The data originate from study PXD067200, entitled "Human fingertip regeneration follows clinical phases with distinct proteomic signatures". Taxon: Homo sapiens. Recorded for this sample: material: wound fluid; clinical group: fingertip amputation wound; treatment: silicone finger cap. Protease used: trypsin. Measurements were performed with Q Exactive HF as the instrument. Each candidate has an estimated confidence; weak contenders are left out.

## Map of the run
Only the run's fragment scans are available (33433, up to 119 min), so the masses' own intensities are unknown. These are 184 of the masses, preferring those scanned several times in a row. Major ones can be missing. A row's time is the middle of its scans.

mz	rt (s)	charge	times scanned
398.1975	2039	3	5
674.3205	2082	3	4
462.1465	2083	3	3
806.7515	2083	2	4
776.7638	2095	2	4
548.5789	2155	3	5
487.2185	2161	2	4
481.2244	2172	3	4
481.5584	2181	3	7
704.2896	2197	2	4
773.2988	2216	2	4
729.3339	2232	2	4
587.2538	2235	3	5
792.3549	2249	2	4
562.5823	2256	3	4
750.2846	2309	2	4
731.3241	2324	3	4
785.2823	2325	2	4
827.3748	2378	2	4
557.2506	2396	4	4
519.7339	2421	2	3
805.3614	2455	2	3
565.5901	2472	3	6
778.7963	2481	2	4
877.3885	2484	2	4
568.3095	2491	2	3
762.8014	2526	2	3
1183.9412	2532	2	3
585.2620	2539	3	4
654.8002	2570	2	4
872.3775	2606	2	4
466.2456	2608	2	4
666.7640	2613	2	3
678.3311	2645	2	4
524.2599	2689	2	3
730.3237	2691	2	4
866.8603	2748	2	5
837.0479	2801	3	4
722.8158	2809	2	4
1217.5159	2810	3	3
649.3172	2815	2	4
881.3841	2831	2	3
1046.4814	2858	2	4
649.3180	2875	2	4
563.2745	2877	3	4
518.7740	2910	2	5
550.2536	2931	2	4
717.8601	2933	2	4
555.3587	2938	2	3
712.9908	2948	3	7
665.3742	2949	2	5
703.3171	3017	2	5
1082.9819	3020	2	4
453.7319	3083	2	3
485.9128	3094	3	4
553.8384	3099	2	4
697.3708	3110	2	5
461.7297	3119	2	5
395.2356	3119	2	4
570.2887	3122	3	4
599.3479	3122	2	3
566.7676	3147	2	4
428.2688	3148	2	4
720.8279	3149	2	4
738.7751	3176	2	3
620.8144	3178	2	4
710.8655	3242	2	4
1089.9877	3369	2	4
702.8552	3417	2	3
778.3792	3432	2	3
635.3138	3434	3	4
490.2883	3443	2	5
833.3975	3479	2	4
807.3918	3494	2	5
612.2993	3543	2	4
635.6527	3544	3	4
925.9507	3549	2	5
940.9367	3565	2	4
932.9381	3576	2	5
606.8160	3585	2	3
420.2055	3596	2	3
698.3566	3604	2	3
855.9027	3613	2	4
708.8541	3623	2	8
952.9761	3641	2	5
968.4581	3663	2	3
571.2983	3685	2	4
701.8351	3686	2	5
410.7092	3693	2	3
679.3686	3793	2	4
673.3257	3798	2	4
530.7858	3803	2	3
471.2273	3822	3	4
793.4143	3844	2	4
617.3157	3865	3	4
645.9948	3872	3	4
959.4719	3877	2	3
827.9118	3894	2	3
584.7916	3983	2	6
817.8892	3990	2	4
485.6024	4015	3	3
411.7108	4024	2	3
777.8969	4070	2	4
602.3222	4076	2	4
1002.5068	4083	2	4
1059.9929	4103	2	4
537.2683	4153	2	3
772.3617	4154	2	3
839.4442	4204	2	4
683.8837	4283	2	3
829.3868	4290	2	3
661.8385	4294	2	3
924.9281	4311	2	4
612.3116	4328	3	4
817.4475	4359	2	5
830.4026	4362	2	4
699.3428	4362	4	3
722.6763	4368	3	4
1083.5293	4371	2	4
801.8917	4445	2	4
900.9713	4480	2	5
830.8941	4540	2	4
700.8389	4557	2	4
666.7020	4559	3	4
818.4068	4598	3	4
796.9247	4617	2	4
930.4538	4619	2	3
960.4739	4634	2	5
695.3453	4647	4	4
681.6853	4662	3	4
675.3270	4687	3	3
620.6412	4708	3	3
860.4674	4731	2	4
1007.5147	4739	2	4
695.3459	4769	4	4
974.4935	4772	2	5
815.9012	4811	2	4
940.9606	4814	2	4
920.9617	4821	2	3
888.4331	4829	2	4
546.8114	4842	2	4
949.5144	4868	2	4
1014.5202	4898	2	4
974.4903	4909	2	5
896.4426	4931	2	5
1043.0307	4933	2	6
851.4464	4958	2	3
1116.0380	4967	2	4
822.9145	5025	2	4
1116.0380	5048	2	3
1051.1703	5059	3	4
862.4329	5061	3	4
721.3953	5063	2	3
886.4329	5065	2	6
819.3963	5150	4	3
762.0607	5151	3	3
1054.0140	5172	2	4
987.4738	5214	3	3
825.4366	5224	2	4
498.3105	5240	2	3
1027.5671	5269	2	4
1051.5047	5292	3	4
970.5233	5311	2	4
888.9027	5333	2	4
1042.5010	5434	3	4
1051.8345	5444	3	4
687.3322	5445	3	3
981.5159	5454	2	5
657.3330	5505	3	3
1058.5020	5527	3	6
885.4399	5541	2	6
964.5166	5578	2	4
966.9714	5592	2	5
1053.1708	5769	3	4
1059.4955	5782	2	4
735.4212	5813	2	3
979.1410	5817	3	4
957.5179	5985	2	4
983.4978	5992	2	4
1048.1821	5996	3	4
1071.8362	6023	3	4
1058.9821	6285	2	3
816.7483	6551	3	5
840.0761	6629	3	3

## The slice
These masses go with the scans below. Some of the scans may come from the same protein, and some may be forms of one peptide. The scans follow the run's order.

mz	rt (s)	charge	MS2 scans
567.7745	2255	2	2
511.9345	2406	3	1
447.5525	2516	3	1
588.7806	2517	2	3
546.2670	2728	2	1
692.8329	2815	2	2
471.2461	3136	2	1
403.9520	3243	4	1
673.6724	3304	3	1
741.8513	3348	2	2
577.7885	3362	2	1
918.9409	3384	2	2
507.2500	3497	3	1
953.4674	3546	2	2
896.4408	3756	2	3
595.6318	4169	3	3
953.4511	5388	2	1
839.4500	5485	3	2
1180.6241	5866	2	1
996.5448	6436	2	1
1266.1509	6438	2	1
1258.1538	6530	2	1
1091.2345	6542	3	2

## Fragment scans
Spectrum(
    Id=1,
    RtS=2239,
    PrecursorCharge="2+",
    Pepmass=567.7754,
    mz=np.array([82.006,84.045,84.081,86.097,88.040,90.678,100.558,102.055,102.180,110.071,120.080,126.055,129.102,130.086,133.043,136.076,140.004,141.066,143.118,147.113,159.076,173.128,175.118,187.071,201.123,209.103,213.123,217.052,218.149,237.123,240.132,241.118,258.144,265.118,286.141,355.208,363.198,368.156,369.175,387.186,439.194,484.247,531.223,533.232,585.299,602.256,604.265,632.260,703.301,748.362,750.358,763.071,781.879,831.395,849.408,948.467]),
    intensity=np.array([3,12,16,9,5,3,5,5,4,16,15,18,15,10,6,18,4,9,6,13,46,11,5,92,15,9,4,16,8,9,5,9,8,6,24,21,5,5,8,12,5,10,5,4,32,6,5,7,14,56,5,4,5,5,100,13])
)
Sequence: DAVTYTEHAK
Certainty: 0.99
Protein: Histone H4 (H4C1, P62805)
What each peak is: 84.045 [immonium E-18]; 84.081 [immonium K-17]; 88.040 [a_1]; 102.055 [immonium E]; 110.071 [immonium H]; 129.102 [y_1-18]; 130.086 [y_1-17]; 136.076 [immonium Y]; 147.113 [y_1]; 159.076 [a_2]; 187.071 [b_2]; 201.123 [y_2-17]; 209.103 [int(HA)]; 218.149 [y_2]; 237.123 [int(TY-28)]; 258.144 [a_3]; 265.118 [int(TY)]; 286.141 [b_3]; 355.208 [y_3]; 368.156 [int(TEH)]; 369.175 [b_4-18]; 387.186 [b_4]; 439.194 [int(TEHA)]; 484.247 [y_4]; 531.223 [int(YTEH)]; 585.299 [y_5]; 748.362 [y_6]; 831.395 [y_7-18]; 849.408 [y_7]; 948.467 [y_8]

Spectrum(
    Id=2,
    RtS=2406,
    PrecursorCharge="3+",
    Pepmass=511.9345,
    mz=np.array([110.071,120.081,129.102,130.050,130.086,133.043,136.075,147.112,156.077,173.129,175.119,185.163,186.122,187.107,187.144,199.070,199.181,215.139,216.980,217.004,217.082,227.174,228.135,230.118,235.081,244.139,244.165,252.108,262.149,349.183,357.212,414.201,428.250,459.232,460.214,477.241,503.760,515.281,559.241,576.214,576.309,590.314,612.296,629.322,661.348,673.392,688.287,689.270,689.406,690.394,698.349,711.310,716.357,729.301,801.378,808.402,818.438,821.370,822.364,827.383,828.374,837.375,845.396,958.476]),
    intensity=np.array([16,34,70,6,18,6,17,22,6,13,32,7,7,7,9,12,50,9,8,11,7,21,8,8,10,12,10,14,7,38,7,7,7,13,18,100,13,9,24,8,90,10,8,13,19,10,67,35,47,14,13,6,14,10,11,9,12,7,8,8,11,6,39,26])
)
Sequence: KEVASNSELVQSSR
Certainty: 0.99
Protein: Keratin, type I cytoskeletal 16 (KRT16, P08779) (or a close relative)
What each peak is: 175.119 [y_1]; 199.070 [int(SE-18)]; 217.082 [int(SE)]; 228.135 [int(VQ)]; 230.118 [y_4-18^2+]; 244.139 [y_2-18]; 262.149 [y_2]; 349.183 [y_3]; 357.212 [b_3]; 414.201 [b_8-18^2+]; 428.250 [b_4]; 459.232 [y_4-18]; 460.214 [y_4-17]; 477.241 [y_4]; 515.281 [b_5]; 576.309 [y_5]; 612.296 [b_6-17]; 629.322 [b_6]; 698.349 [b_7-18]; 716.357 [b_7]; 818.438 [y_7]; 827.383 [b_8-18]; 828.374 [b_8-17]; 845.396 [b_8]; 958.476 [b_9]

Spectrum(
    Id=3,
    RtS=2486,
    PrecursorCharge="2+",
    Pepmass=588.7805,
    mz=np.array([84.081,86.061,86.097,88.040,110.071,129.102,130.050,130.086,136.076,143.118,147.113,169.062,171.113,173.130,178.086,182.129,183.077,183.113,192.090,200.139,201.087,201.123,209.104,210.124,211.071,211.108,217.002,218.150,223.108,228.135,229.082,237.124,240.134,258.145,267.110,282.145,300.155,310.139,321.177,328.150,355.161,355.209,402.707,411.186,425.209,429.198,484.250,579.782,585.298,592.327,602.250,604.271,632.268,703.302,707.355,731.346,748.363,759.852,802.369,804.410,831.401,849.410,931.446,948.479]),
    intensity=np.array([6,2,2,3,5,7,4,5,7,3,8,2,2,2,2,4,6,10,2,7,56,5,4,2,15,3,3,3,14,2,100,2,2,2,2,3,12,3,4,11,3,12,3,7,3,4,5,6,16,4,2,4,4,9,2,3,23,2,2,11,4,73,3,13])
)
Against scan 1, this peptide measures about 42.01 Da heavier. Shared peaks include that scan's y_1, y_2, y_3, y_4, y_5, y_6, y_7 and y_8. Shifted by that mass: that scan's b_2 to 229.082, b_3 to 328.150, b_4 to 429.198.
Sequence: (+42.01)-DAVTYTEHAK
Certainty: 0.75
Other contenders: anything else, probability 0.25
Protein: Histone H4 (H4C1, P62805), if the peptide is right
What each peak is: 84.081 [immonium K-17]; 88.040 [immonium D]; 110.071 [immonium H]; 129.102 [y_1-18]; 130.050 [a_1]; 130.086 [y_1-17]; 136.076 [immonium Y]; 143.118 [int(AV-28)]; 147.113 [y_1]; 171.113 [int(AV)]; 200.139 [y_2-18]; 201.087 [a_2]; 201.123 [y_2-17]; 209.104 [int(HA)]; 211.071 [b_2-18]; 218.150 [y_2]; 229.082 [b_2]; 267.110 [int(EH)]; 300.155 [a_3]; 310.139 [b_3-18]; 328.150 [b_3]; 355.209 [y_3]; 411.186 [b_4-18]; 425.209 [y_7^2+]; 429.198 [b_4]; 484.250 [y_4]; 585.298 [y_5]; 748.363 [y_6]; 831.401 [y_7-18]; 849.410 [y_7]; 931.446 [y_8-17]; 948.479 [y_8]

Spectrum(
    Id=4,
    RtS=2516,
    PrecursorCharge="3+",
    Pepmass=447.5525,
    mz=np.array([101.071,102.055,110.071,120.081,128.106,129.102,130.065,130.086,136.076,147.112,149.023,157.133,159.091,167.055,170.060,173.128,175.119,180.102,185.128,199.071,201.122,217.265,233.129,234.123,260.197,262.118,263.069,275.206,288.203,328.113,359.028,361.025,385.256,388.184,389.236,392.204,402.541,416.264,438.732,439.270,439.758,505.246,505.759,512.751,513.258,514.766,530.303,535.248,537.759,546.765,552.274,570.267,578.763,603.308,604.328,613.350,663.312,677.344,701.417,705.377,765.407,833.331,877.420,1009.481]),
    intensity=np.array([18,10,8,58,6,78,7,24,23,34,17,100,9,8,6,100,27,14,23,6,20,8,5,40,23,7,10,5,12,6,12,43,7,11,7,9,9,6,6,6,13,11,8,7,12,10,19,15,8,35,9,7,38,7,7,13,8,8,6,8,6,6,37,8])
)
Sequence: ALM(+15.99)DETM(+15.99)KELK
Certainty: 0.99
Protein: Apolipoprotein E (APOE, P02649)
What each peak is: 102.055 [immonium E]; 129.102 [y_1-18]; 130.086 [y_1-17]; 147.112 [y_1]; 157.133 [a_2]; 185.128 [b_2]; 260.197 [y_2]; 389.236 [y_3]; 438.732 [y_7-18^2+]; 505.246 [y_8^2+]; 546.765 [y_9-64^2+]; 578.763 [y_9^2+]; 701.417 [y_6-64]; 765.407 [y_6]; 877.420 [y_7-17]; 1009.481 [y_8]

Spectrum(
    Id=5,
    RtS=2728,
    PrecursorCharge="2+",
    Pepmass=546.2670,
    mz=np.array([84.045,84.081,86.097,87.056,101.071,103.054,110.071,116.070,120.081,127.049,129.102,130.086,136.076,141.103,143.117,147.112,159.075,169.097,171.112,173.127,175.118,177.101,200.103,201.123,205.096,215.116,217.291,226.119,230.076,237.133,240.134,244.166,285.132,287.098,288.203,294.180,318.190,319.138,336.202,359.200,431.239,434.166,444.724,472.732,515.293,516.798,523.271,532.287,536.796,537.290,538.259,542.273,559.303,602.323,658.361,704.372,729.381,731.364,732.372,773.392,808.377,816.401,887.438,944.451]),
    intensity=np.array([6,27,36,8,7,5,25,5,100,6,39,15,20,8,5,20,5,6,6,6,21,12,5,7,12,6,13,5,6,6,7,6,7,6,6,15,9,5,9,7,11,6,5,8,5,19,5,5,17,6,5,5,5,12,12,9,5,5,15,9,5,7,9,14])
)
Sequence: FGNDVQHFK
Certainty: 0.99
Protein: Growth factor receptor-bound protein 2 (GRB2, P62993)
What each peak is: 84.045 [immonium Q-17]; 84.081 [immonium K-17]; 87.056 [immonium N]; 101.071 [immonium Q]; 110.071 [immonium H]; 120.081 [immonium F]; 129.102 [y_1-18]; 130.086 [y_1-17]; 147.112 [y_1]; 177.101 [a_2]; 205.096 [b_2]; 287.098 [int(GND)]; 294.180 [y_2]; 319.138 [b_3]; 431.239 [y_3]; 434.166 [b_4]; 472.732 [y_8^2+]; 542.273 [y_4-17]; 559.303 [y_4]; 658.361 [y_5]; 773.392 [y_6]; 887.438 [y_7]; 944.451 [y_8]
Probably co-isolated: ASSLESGVPSR (2+, m/z 545.28): 159.075 [b_2]; 175.118 [y_1]; 359.200 [y_3]; 515.293 [y_5]; 602.323 [y_6]; 731.364 [y_7]

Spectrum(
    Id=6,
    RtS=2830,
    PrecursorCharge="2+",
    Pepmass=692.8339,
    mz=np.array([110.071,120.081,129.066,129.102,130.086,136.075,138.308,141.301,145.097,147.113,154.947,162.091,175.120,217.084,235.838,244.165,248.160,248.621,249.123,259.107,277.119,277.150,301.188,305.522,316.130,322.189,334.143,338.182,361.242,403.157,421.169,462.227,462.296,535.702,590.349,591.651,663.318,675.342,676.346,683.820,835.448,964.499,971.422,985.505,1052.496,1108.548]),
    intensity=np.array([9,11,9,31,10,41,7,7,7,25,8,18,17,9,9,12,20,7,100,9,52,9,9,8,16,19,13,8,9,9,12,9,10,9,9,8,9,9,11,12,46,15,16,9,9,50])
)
Sequence: (+26.02)-YSGSEGSTQTLTK
Certainty: 0.80
Other contenders: anything else, probability 0.20
Protein: Protein S100-P (S100P, P25815), if the peptide is right
What each peak is: 129.102 [y_1-18]; 130.086 [y_1-17]; 136.075 [immonium Y]; 147.113 [y_1]; 162.091 [a_1]; 217.084 [int(SE)]; 248.160 [y_2]; 249.123 [a_2]; 259.107 [b_2-18]; 277.119 [b_2]; 316.130 [b_3-18]; 334.143 [b_3]; 361.242 [y_3]; 403.157 [b_4-18]; 421.169 [b_4]; 462.296 [y_4]; 590.349 [y_5]; 683.820 [parent-18^2+]; 835.448 [y_8]; 964.499 [y_9]; 1108.548 [y_11]

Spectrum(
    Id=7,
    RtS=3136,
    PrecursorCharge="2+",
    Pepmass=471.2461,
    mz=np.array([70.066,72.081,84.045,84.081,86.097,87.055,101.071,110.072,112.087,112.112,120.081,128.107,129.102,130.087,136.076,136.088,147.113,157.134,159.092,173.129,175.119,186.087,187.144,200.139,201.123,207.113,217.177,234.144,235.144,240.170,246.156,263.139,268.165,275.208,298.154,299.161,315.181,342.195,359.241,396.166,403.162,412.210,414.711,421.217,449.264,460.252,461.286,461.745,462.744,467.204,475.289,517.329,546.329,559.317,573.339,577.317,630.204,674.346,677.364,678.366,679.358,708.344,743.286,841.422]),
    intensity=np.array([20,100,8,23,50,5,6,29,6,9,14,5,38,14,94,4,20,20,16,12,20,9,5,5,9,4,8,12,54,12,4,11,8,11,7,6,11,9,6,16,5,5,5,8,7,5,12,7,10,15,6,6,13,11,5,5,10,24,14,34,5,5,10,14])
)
Sequence: (-17.03)-QFHALQSK
Certainty: 0.99
Protein: Neutrophil cytosol factor 4 (NCF4, Q15080)
What each peak is: 84.045 [a_1]; 84.081 [immonium K-17]; 86.097 [immonium L/I]; 101.071 [immonium Q]; 110.072 [immonium H]; 120.081 [immonium F]; 129.102 [y_1-18]; 130.087 [y_1-17]; 147.113 [y_1]; 234.144 [y_2]; 342.195 [y_6^2+]; 396.166 [b_3]; 467.204 [b_4]; 475.289 [y_4]; 546.329 [y_5]; 708.344 [b_6]

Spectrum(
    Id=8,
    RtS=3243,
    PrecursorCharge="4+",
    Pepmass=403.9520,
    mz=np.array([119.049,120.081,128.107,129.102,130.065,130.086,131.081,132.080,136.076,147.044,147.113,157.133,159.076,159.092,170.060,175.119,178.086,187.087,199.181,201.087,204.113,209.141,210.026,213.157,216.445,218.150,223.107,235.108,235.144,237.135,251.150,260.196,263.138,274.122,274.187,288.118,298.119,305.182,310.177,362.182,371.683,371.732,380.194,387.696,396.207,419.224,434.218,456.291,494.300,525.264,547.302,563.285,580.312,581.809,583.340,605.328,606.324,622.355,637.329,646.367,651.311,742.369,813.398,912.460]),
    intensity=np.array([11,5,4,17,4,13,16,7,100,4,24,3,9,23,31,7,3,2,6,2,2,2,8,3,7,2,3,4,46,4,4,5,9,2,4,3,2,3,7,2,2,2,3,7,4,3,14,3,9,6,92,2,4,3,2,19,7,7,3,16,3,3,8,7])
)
Sequence: YSAELHVAHWNSAK
Certainty: 0.99
Protein: Carbonic anhydrase 1 (CA1, P00915)
What each peak is: 129.102 [y_1-18]; 130.086 [y_1-17]; 136.076 [immonium Y]; 147.113 [y_1]; 159.092 [immonium W]; 218.150 [y_2]; 223.107 [a_2]; 288.118 [int(SAE)]; 305.182 [y_3]; 362.182 [int(ELH-18)]; 371.683 [y_6^2+]; 380.194 [int(ELH)]; 419.224 [y_4]; 525.264 [y_9^2+]; 581.809 [y_10^2+]; 637.329 [y_11-18^2+]; 742.369 [y_6]; 813.398 [y_7]; 912.460 [y_8]

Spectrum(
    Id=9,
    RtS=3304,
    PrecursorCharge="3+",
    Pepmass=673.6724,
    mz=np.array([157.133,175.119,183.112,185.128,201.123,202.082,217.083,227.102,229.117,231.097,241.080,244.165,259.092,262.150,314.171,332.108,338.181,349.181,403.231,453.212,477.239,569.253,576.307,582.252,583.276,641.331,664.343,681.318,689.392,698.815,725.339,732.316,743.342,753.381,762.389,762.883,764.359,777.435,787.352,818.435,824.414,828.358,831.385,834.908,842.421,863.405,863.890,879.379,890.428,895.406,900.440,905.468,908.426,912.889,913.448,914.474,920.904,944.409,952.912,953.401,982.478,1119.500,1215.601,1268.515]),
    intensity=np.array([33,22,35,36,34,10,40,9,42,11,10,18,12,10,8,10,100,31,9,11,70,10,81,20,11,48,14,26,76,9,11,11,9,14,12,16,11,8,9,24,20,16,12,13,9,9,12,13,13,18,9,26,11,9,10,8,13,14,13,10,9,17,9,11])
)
Compared with scan 2, the neutral mass is about 485.21 Da heavier. Shared peaks include scan 2's y_1, y_2, y_3, y_4, y_5 and y_7. Moved by the same mass: that scan's b_3 to 842.421 (b_7 here).
Sequence: EELNKEVASNSELVQSSR
Certainty: 0.99
Protein: Keratin, type I cytoskeletal 16 (KRT16, P08779) (or a close relative)
What each peak is: 175.119 [y_1]; 231.097 [a_2]; 241.080 [b_2-18]; 259.092 [b_2]; 262.150 [y_2]; 349.181 [y_3]; 477.239 [y_4]; 576.307 [y_5]; 689.392 [y_6]; 725.339 [b_6-18]; 762.883 [b_14-18^2+]; 818.435 [y_7]; 824.414 [y_15^2+]; 842.421 [b_7]; 905.468 [y_8]; 982.478 [b_9-18]

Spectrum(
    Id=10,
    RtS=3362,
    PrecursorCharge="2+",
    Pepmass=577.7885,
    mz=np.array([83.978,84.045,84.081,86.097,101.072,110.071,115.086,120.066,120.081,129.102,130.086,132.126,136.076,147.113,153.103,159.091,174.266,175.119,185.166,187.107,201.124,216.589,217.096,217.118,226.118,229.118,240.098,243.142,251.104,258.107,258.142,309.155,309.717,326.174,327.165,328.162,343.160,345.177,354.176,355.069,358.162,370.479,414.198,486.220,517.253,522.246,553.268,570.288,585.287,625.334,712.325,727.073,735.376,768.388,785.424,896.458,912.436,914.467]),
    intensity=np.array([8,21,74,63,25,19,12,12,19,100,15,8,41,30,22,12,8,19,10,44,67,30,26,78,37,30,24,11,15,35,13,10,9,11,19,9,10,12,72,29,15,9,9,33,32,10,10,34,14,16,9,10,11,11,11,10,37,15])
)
Sequence: DIEQVPQQPT
Certainty: 0.99
Protein: Growth factor receptor-bound protein 2 (GRB2, P62993)
What each peak is: 84.045 [immonium E-18]; 86.097 [immonium L/I]; 101.072 [immonium Q]; 120.066 [y_1]; 201.124 [a_2]; 217.118 [y_2]; 229.118 [b_2]; 327.165 [y_3-18]; 345.177 [y_3]; 354.176 [int(PQQ)]; 358.162 [b_3]; 486.220 [b_4]; 553.268 [y_5-17]; 570.288 [y_5]; 585.287 [b_5]

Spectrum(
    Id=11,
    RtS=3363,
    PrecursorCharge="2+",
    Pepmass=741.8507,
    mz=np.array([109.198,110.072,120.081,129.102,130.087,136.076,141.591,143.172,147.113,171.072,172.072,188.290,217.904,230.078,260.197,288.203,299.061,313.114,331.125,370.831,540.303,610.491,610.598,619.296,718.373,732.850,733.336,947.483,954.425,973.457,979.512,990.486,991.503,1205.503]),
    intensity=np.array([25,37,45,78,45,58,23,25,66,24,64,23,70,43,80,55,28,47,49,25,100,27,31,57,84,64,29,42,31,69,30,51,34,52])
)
Sequence: no peptide assigned

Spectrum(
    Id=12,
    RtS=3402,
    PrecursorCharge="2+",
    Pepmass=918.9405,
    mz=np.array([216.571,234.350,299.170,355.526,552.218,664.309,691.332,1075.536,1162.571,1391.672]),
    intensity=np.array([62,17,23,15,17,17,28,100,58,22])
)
Sequence: unassigned

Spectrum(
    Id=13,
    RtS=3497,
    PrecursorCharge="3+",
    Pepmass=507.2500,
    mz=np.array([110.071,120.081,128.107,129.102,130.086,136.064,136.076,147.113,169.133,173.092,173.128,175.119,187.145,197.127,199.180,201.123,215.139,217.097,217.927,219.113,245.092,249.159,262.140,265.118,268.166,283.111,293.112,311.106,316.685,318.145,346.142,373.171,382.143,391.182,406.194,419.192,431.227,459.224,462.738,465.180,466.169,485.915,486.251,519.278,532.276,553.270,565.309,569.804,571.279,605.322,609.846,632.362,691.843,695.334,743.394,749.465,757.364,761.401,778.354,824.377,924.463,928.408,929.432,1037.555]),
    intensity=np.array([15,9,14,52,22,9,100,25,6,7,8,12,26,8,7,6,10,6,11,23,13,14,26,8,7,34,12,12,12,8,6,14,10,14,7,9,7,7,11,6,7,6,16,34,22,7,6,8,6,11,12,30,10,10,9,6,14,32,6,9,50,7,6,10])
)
Sequence: M(+15.99)YATIYELKEDK
Certainty: 0.99
Protein: Neutrophil gelatinase-associated lipocalin (LCN2, P80188)
What each peak is: 129.102 [y_1-18]; 130.086 [y_1-17]; 136.076 [immonium Y]; 147.113 [y_1]; 173.092 [int(AT)]; 187.145 [int(TI-28)]; 197.127 [int(TI-18)]; 215.139 [int(TI)]; 262.140 [y_2]; 265.118 [int(YE-28)]; 283.111 [a_2]; 293.112 [int(YE)]; 311.106 [b_2]; 316.685 [y_5^2+]; 318.145 [b_3-64]; 373.171 [y_3-18]; 382.143 [b_3]; 391.182 [y_3]; 406.194 [int(IYE)]; 419.192 [b_4-64]; 462.738 [y_7^2+]; 465.180 [b_4-18]; 485.915 [parent-64^3+]; 519.278 [y_4]; 532.276 [b_5-64]; 569.804 [y_9^2+]; 605.322 [y_10^2+]; 632.362 [y_5]; 743.394 [y_6-18]; 761.401 [y_6]; 924.463 [y_7]; 1037.555 [y_8]

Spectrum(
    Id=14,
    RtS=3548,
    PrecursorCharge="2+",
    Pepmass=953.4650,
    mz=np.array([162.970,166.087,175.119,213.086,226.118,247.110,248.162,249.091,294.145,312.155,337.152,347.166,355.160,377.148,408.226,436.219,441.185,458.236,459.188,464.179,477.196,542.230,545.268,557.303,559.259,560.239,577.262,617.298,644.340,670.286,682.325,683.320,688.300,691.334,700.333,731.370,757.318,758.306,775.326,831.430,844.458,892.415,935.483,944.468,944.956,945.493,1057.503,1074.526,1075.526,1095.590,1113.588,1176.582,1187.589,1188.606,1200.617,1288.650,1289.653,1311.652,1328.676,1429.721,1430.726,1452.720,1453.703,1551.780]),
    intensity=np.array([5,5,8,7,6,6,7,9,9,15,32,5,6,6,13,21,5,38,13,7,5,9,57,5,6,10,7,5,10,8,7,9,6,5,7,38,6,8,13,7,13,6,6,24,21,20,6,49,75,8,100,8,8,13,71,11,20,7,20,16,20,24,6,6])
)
Sequence: EPQVYTLPPSR(+0.98)EEMTK
Certainty: 0.35
Other contenders: anything else, probability 0.65
Protein: Immunoglobulin heavy constant gamma 2 (IGHG2, P01859) (or a close relative), if the peptide is right
What each peak is: 248.162 [y_2]; 337.152 [b_3-18]; 355.160 [b_3]; 436.219 [b_4-18]; 617.298 [b_5]; 691.334 [b_12-17^2+]; 700.333 [b_6-18]; 831.430 [b_7]; 944.468 [parent-18^2+]; 944.956 [parent-17^2+]; 1057.503 [y_9-18]; 1075.526 [y_9]; 1188.606 [y_10]; 1289.653 [y_11]; 1452.720 [y_12]; 1551.780 [y_13]

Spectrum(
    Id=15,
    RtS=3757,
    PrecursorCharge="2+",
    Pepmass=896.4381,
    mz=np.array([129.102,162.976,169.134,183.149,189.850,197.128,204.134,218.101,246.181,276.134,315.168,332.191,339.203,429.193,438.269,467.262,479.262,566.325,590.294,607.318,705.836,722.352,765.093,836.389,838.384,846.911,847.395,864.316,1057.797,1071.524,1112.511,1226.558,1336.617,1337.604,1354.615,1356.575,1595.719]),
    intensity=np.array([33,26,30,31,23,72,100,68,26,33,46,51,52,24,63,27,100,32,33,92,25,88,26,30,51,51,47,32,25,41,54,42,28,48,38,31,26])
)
Sequence: VPLQQNFQDN(+0.98)QFQGK
Certainty: 0.75
Other contenders: VPLQQNFQ(+0.98)DNQFQGK, probability 0.15
The doubt is over which residue is modified.
Protein: Neutrophil gelatinase-associated lipocalin (LCN2, P80188)
What each peak is, taking the likeliest candidate: 129.102 [y_1-18]; 169.134 [a_2]; 197.128 [b_2]; 204.134 [y_2]; 276.134 [int(FQ)]; 315.168 [y_3-17]; 332.191 [y_3]; 339.203 [int(PLQ)]; 438.269 [b_4]; 467.262 [int(PLQQ)]; 479.262 [y_4]; 566.325 [b_5]; 590.294 [y_5-17]; 607.318 [y_5]; 722.352 [y_6]; 838.384 [y_14-17^2+]; 846.911 [y_14^2+]; 1112.511 [y_9]; 1226.558 [y_10]; 1336.617 [y_11-18]; 1354.615 [y_11]; 1595.719 [y_13]

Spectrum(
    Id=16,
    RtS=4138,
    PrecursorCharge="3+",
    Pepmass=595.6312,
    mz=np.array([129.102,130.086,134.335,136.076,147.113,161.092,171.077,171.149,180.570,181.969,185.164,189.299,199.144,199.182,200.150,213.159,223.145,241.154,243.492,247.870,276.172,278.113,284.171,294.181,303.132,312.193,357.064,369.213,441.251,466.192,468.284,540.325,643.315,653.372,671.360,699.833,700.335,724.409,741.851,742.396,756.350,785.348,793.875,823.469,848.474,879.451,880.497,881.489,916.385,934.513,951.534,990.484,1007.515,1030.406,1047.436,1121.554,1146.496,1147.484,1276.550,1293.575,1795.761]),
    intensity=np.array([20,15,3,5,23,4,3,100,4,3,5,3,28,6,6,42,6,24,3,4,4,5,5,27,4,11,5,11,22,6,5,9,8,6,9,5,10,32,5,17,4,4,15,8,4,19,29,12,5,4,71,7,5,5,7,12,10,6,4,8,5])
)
Sequence: VVSTNYNQHAMVFFK
Certainty: 0.99
Protein: Neutrophil gelatinase-associated lipocalin (LCN2, P80188)
What each peak is: 129.102 [y_1-18]; 130.086 [y_1-17]; 136.076 [immonium Y]; 147.113 [y_1]; 171.149 [a_2]; 199.144 [b_2]; 200.150 [b_2 iso1]; 276.172 [y_2-18]; 278.113 [int(NY)]; 294.181 [y_2]; 303.132 [int(STN)]; 369.213 [b_4-18]; 441.251 [y_3]; 466.192 [int(STNY)]; 540.325 [y_4]; 671.360 [y_5]; 699.833 [y_11^2+]; 741.851 [y_12-17^2+]; 742.396 [y_6]; 793.875 [y_13^2+]; 879.451 [y_7]; 990.484 [y_8-17]; 1007.515 [y_8]; 1121.554 [y_9]

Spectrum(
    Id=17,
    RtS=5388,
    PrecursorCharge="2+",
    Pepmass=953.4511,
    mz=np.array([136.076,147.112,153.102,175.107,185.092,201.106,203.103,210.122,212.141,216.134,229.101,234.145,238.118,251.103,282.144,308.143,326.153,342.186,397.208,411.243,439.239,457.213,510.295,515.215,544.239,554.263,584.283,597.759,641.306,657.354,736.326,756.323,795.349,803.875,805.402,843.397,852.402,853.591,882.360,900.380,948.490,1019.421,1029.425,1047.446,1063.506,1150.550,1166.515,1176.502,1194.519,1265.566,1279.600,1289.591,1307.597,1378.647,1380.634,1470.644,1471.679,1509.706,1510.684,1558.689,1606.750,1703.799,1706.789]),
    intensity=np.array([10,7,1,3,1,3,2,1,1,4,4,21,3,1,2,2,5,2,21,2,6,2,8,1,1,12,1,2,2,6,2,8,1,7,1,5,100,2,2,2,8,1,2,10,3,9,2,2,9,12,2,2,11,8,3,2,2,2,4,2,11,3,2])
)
Sequence: TTPPMLDSDGSFFLYSK
Certainty: 0.99
Protein: Immunoglobulin heavy constant gamma 2 (IGHG2, P01859) (or a close relative)
What each peak is: 136.076 [immonium Y]; 147.112 [y_1]; 175.107 [a_2]; 185.092 [b_2-18]; 201.106 [int(PM-28)]; 203.103 [b_2]; 216.134 [y_2-18]; 229.101 [int(PM)]; 234.145 [y_2]; 251.103 [int(YS)]; 282.144 [b_3-18]; 326.153 [int(PPM)]; 342.186 [int(PML)]; 397.208 [b_4]; 439.239 [int(PPML)]; 457.213 [int(PMLD)]; 510.295 [y_4]; 544.239 [int(PMLDS)]; 554.263 [int(PPMLD)]; 657.354 [y_5]; 795.349 [y_14-17^2+]; 803.875 [y_14^2+]; 843.397 [b_8]; 852.402 [y_15^2+]; 948.490 [y_8]; 1063.506 [y_9]; 1150.550 [y_10]; 1265.566 [y_11]; 1378.647 [y_12]; 1509.706 [b_14]; 1606.750 [y_14]; 1703.799 [y_15]

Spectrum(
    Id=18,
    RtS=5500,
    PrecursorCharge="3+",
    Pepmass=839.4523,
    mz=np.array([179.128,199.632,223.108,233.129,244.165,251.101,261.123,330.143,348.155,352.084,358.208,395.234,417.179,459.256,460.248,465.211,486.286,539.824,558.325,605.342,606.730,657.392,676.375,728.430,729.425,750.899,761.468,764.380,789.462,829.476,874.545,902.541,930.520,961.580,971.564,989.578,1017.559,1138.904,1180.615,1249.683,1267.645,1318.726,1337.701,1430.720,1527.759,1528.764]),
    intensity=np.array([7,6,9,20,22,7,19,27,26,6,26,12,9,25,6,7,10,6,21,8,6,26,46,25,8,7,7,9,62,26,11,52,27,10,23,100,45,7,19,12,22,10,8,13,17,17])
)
Sequence: RYTIAALLSPYSYSTTAVVTNPK
Certainty: 0.99
Protein: Transthyretin (TTR, P02766)
What each peak is: 223.108 [int(YS-28)]; 233.129 [int(PY-28)]; 244.165 [y_2]; 251.101 [int(YS)]; 261.123 [int(PY)]; 330.143 [int(SPY-18)]; 348.155 [int(SPY)]; 358.208 [y_3]; 395.234 [b_7^2+]; 459.256 [y_4]; 486.286 [b_9-18^2+]; 558.325 [y_5]; 605.342 [b_5]; 657.392 [y_6]; 676.375 [b_6]; 728.430 [y_7]; 761.468 [a_7]; 764.380 [y_14^2+]; 789.462 [b_7]; 829.476 [y_8]; 874.545 [a_8]; 902.541 [b_8]; 930.520 [y_9]; 961.580 [a_9]; 971.564 [b_9-18]; 989.578 [b_9]; 1017.559 [y_10]; 1180.615 [y_11]; 1249.683 [b_11]; 1267.645 [y_12]; 1318.726 [b_12-18]; 1430.720 [y_13]; 1527.759 [y_14]; 1528.764 [y_14 iso1]

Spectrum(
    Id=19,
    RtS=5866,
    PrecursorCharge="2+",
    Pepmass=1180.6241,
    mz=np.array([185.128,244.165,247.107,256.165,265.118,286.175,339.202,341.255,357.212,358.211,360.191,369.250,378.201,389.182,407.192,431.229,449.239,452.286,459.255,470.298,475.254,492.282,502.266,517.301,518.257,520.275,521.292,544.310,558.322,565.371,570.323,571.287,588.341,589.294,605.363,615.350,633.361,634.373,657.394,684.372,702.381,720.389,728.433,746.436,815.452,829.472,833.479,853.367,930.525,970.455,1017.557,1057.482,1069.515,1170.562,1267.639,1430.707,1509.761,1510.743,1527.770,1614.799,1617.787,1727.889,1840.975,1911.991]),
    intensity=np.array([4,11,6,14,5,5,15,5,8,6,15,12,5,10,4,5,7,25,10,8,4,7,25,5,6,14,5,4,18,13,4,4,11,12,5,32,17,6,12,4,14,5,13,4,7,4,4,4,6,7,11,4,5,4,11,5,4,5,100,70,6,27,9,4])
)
Against scan 18, the neutral mass is about 156.10 Da lighter. The peaks in common include that scan's y_4, y_5, y_6, y_7, y_8, y_10, y_12 and y_14. Moved by the same mass: scan 18's b_5 to 449.239 (b_4 here), b_6 to 520.275 (b_5 here), b_7 to 633.361 (b_6 here), b_8 to 746.436 (b_7 here), b_9 to 833.479 (b_8 here).
Sequence: YTIAALLSPYSYSTTAVVTNPK
Certainty: 0.99
Protein: Transthyretin (TTR, P02766)
What each peak is: 185.128 [int(IA)]; 244.165 [y_2]; 247.107 [b_2-18]; 256.165 [int(IAA)]; 265.118 [b_2]; 286.175 [int(TIA)]; 357.212 [int(TIAA)]; 358.211 [y_3]; 360.191 [b_3-18]; 369.250 [int(IAAL)]; 378.201 [b_3]; 431.229 [b_4-18]; 449.239 [b_4]; 459.255 [y_4]; 492.282 [a_5]; 502.266 [b_5-18]; 520.275 [b_5]; 558.322 [y_5]; 605.363 [a_6]; 615.350 [b_6-18]; 633.361 [b_6]; 657.394 [y_6]; 728.433 [y_7]; 746.436 [b_7]; 815.452 [b_8-18]; 829.472 [y_8]; 833.479 [b_8]; 930.525 [b_9]; 1017.557 [y_10]; 1267.639 [y_12]; 1430.707 [b_13]; 1509.761 [y_14-18]; 1510.743 [y_14-17]; 1527.770 [y_14]; 1614.799 [y_15]; 1727.889 [y_16]; 1840.975 [y_17]; 1911.991 [y_18]

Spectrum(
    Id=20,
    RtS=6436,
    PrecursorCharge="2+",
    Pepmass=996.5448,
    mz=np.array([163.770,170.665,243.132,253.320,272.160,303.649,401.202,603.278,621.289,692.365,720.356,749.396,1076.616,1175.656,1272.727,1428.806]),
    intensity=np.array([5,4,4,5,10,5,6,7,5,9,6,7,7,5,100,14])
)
Sequence: SALEYGVPVTLIGEAVFAR
Certainty: 0.99
Protein: 6-phosphogluconate dehydrogenase, decarboxylating (PGD, P52209)
What each peak is: 243.132 [int(LE)]; 272.160 [b_3]; 401.202 [b_4]; 603.278 [b_6-18]; 621.289 [b_6]; 692.365 [y_6]; 720.356 [b_7]; 749.396 [y_7]; 1076.616 [y_10]; 1175.656 [y_11]; 1272.727 [y_12]; 1428.806 [y_14]

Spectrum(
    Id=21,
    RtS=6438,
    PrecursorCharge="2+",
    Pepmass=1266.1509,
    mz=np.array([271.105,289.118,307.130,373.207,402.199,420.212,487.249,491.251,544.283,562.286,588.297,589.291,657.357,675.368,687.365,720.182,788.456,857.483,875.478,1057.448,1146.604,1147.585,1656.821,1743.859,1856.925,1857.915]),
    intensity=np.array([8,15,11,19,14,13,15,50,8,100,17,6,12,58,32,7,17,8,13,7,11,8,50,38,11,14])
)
Sequence: (+42.01)-YTIAALLSPYSYSTTAVVTNPKE
Certainty: 0.90
Protein: Transthyretin (TTR, P02766)
What each peak is: 289.118 [b_2-18]; 307.130 [b_2]; 373.207 [y_3]; 402.199 [b_3-18]; 420.212 [b_3]; 487.249 [y_4]; 491.251 [b_4]; 544.283 [b_5-18]; 562.286 [b_5]; 588.297 [y_5]; 657.357 [b_6-18]; 675.368 [b_6]; 687.365 [y_6]; 788.456 [b_7]; 857.483 [y_8]; 875.478 [b_8]; 1146.604 [y_11]; 1656.821 [y_15]; 1743.859 [y_16]; 1856.925 [y_17]; 1857.915 [y_17 iso1]

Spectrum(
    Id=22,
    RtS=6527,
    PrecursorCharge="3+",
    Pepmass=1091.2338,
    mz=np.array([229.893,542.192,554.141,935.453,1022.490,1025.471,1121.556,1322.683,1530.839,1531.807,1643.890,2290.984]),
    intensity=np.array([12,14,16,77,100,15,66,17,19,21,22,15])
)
Sequence: LRPLSYPQTDVFLIC(+57.02)FSLVSPASYENVR
Certainty: 0.60
Other contenders: anything else, probability 0.40
Protein: Ras-related C3 botulinum toxin substrate 2 (RAC2, P15153), if the peptide is right
What each peak is: 935.453 [y_8]; 1022.490 [y_9]; 1121.556 [y_10]; 1530.839 [b_13]; 1643.890 [b_14]

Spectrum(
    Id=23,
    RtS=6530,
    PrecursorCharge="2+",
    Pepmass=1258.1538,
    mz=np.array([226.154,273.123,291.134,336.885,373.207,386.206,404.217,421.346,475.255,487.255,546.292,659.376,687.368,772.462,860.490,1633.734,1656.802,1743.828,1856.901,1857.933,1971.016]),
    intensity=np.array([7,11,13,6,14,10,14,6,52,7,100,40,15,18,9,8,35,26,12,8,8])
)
Sequence: (+26.02)-YTIAALLSPYSYSTTAVVTNPKE
Certainty: 0.40
Other contenders: anything else, probability 0.60
Protein: Transthyretin (TTR, P02766), if the peptide is right
What each peak is: 226.154 [int(PK)]; 273.123 [b_2-18]; 291.134 [b_2]; 373.207 [y_3]; 386.206 [b_3-18]; 404.217 [b_3]; 475.255 [b_4]; 487.255 [y_4]; 546.292 [b_5]; 659.376 [b_6]; 687.368 [y_6]; 772.462 [b_7]; 1656.802 [y_15]; 1743.828 [y_16]; 1856.901 [y_17]

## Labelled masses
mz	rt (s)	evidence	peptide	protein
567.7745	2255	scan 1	DAVTYTEHAK	H4C1
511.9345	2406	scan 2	KEVASNSELVQSSR	KRT16 (or a close relative)
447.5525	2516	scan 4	ALM(+15.99)DETM(+15.99)KELK	APOE
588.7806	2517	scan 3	(+42.01)-DAVTYTEHAK (uncertain)	H4C1, if the peptide is right
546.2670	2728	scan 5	FGNDVQHFK	GRB2
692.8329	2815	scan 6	(+26.02)-YSGSEGSTQTLTK (uncertain)	S100P, if the peptide is right
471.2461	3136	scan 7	(-17.03)-QFHALQSK	NCF4
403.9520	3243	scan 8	YSAELHVAHWNSAK	CA1
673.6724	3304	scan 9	EELNKEVASNSELVQSSR	KRT16 (or a close relative)
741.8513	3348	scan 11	no label	-
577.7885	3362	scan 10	DIEQVPQQPT	GRB2
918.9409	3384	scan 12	no label	-
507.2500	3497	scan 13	M(+15.99)YATIYELKEDK	LCN2
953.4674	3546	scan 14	EPQVYTLPPSR(+0.98)EEMTK (only a guess)	IGHG2 (or a close relative), if the peptide is right
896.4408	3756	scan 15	VPLQQNFQDN(+0.98)QFQGK (site uncertain)	LCN2
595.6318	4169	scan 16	VVSTNYNQHAMVFFK	LCN2
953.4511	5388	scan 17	TTPPMLDSDGSFFLYSK	IGHG2 (or a close relative)
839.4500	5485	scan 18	RYTIAALLSPYSYSTTAVVTNPK	TTR
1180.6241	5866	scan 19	YTIAALLSPYSYSTTAVVTNPK	TTR
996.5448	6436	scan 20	SALEYGVPVTLIGEAVFAR	PGD
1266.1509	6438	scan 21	(+42.01)-YTIAALLSPYSYSTTAVVTNPKE	TTR
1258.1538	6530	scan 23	(+26.02)-YTIAALLSPYSYSTTAVVTNPKE (only a guess)	TTR, if the peptide is right
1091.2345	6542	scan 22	LRPLSYPQTDVFLIC(+57.02)FSLVSPASYENVR (uncertain)	RAC2, if the peptide is right

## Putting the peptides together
- Scans 2 and 9: 2 peptides of Keratin, type I cytoskeletal 16 (KRT16, P08779). These scans cover residues 313-330 of its 473 residues.
- Scans 5 and 10: 2 peptides of Growth factor receptor-bound protein 2 (GRB2, P62993). These scans cover residues 101-109 and 150-159 of its 217 residues.
- Scans 13, 15 and 16: 3 peptides of Neutrophil gelatinase-associated lipocalin (LCN2, P80188). These scans cover residues 36-50, 71-82 and 130-144 of its 198 residues.
- Scans 18, 19 and 21: 3 peptides of Transthyretin (TTR, P02766). These scans cover residues 124-147 of its 147 residues. Scan 23 may belong here too.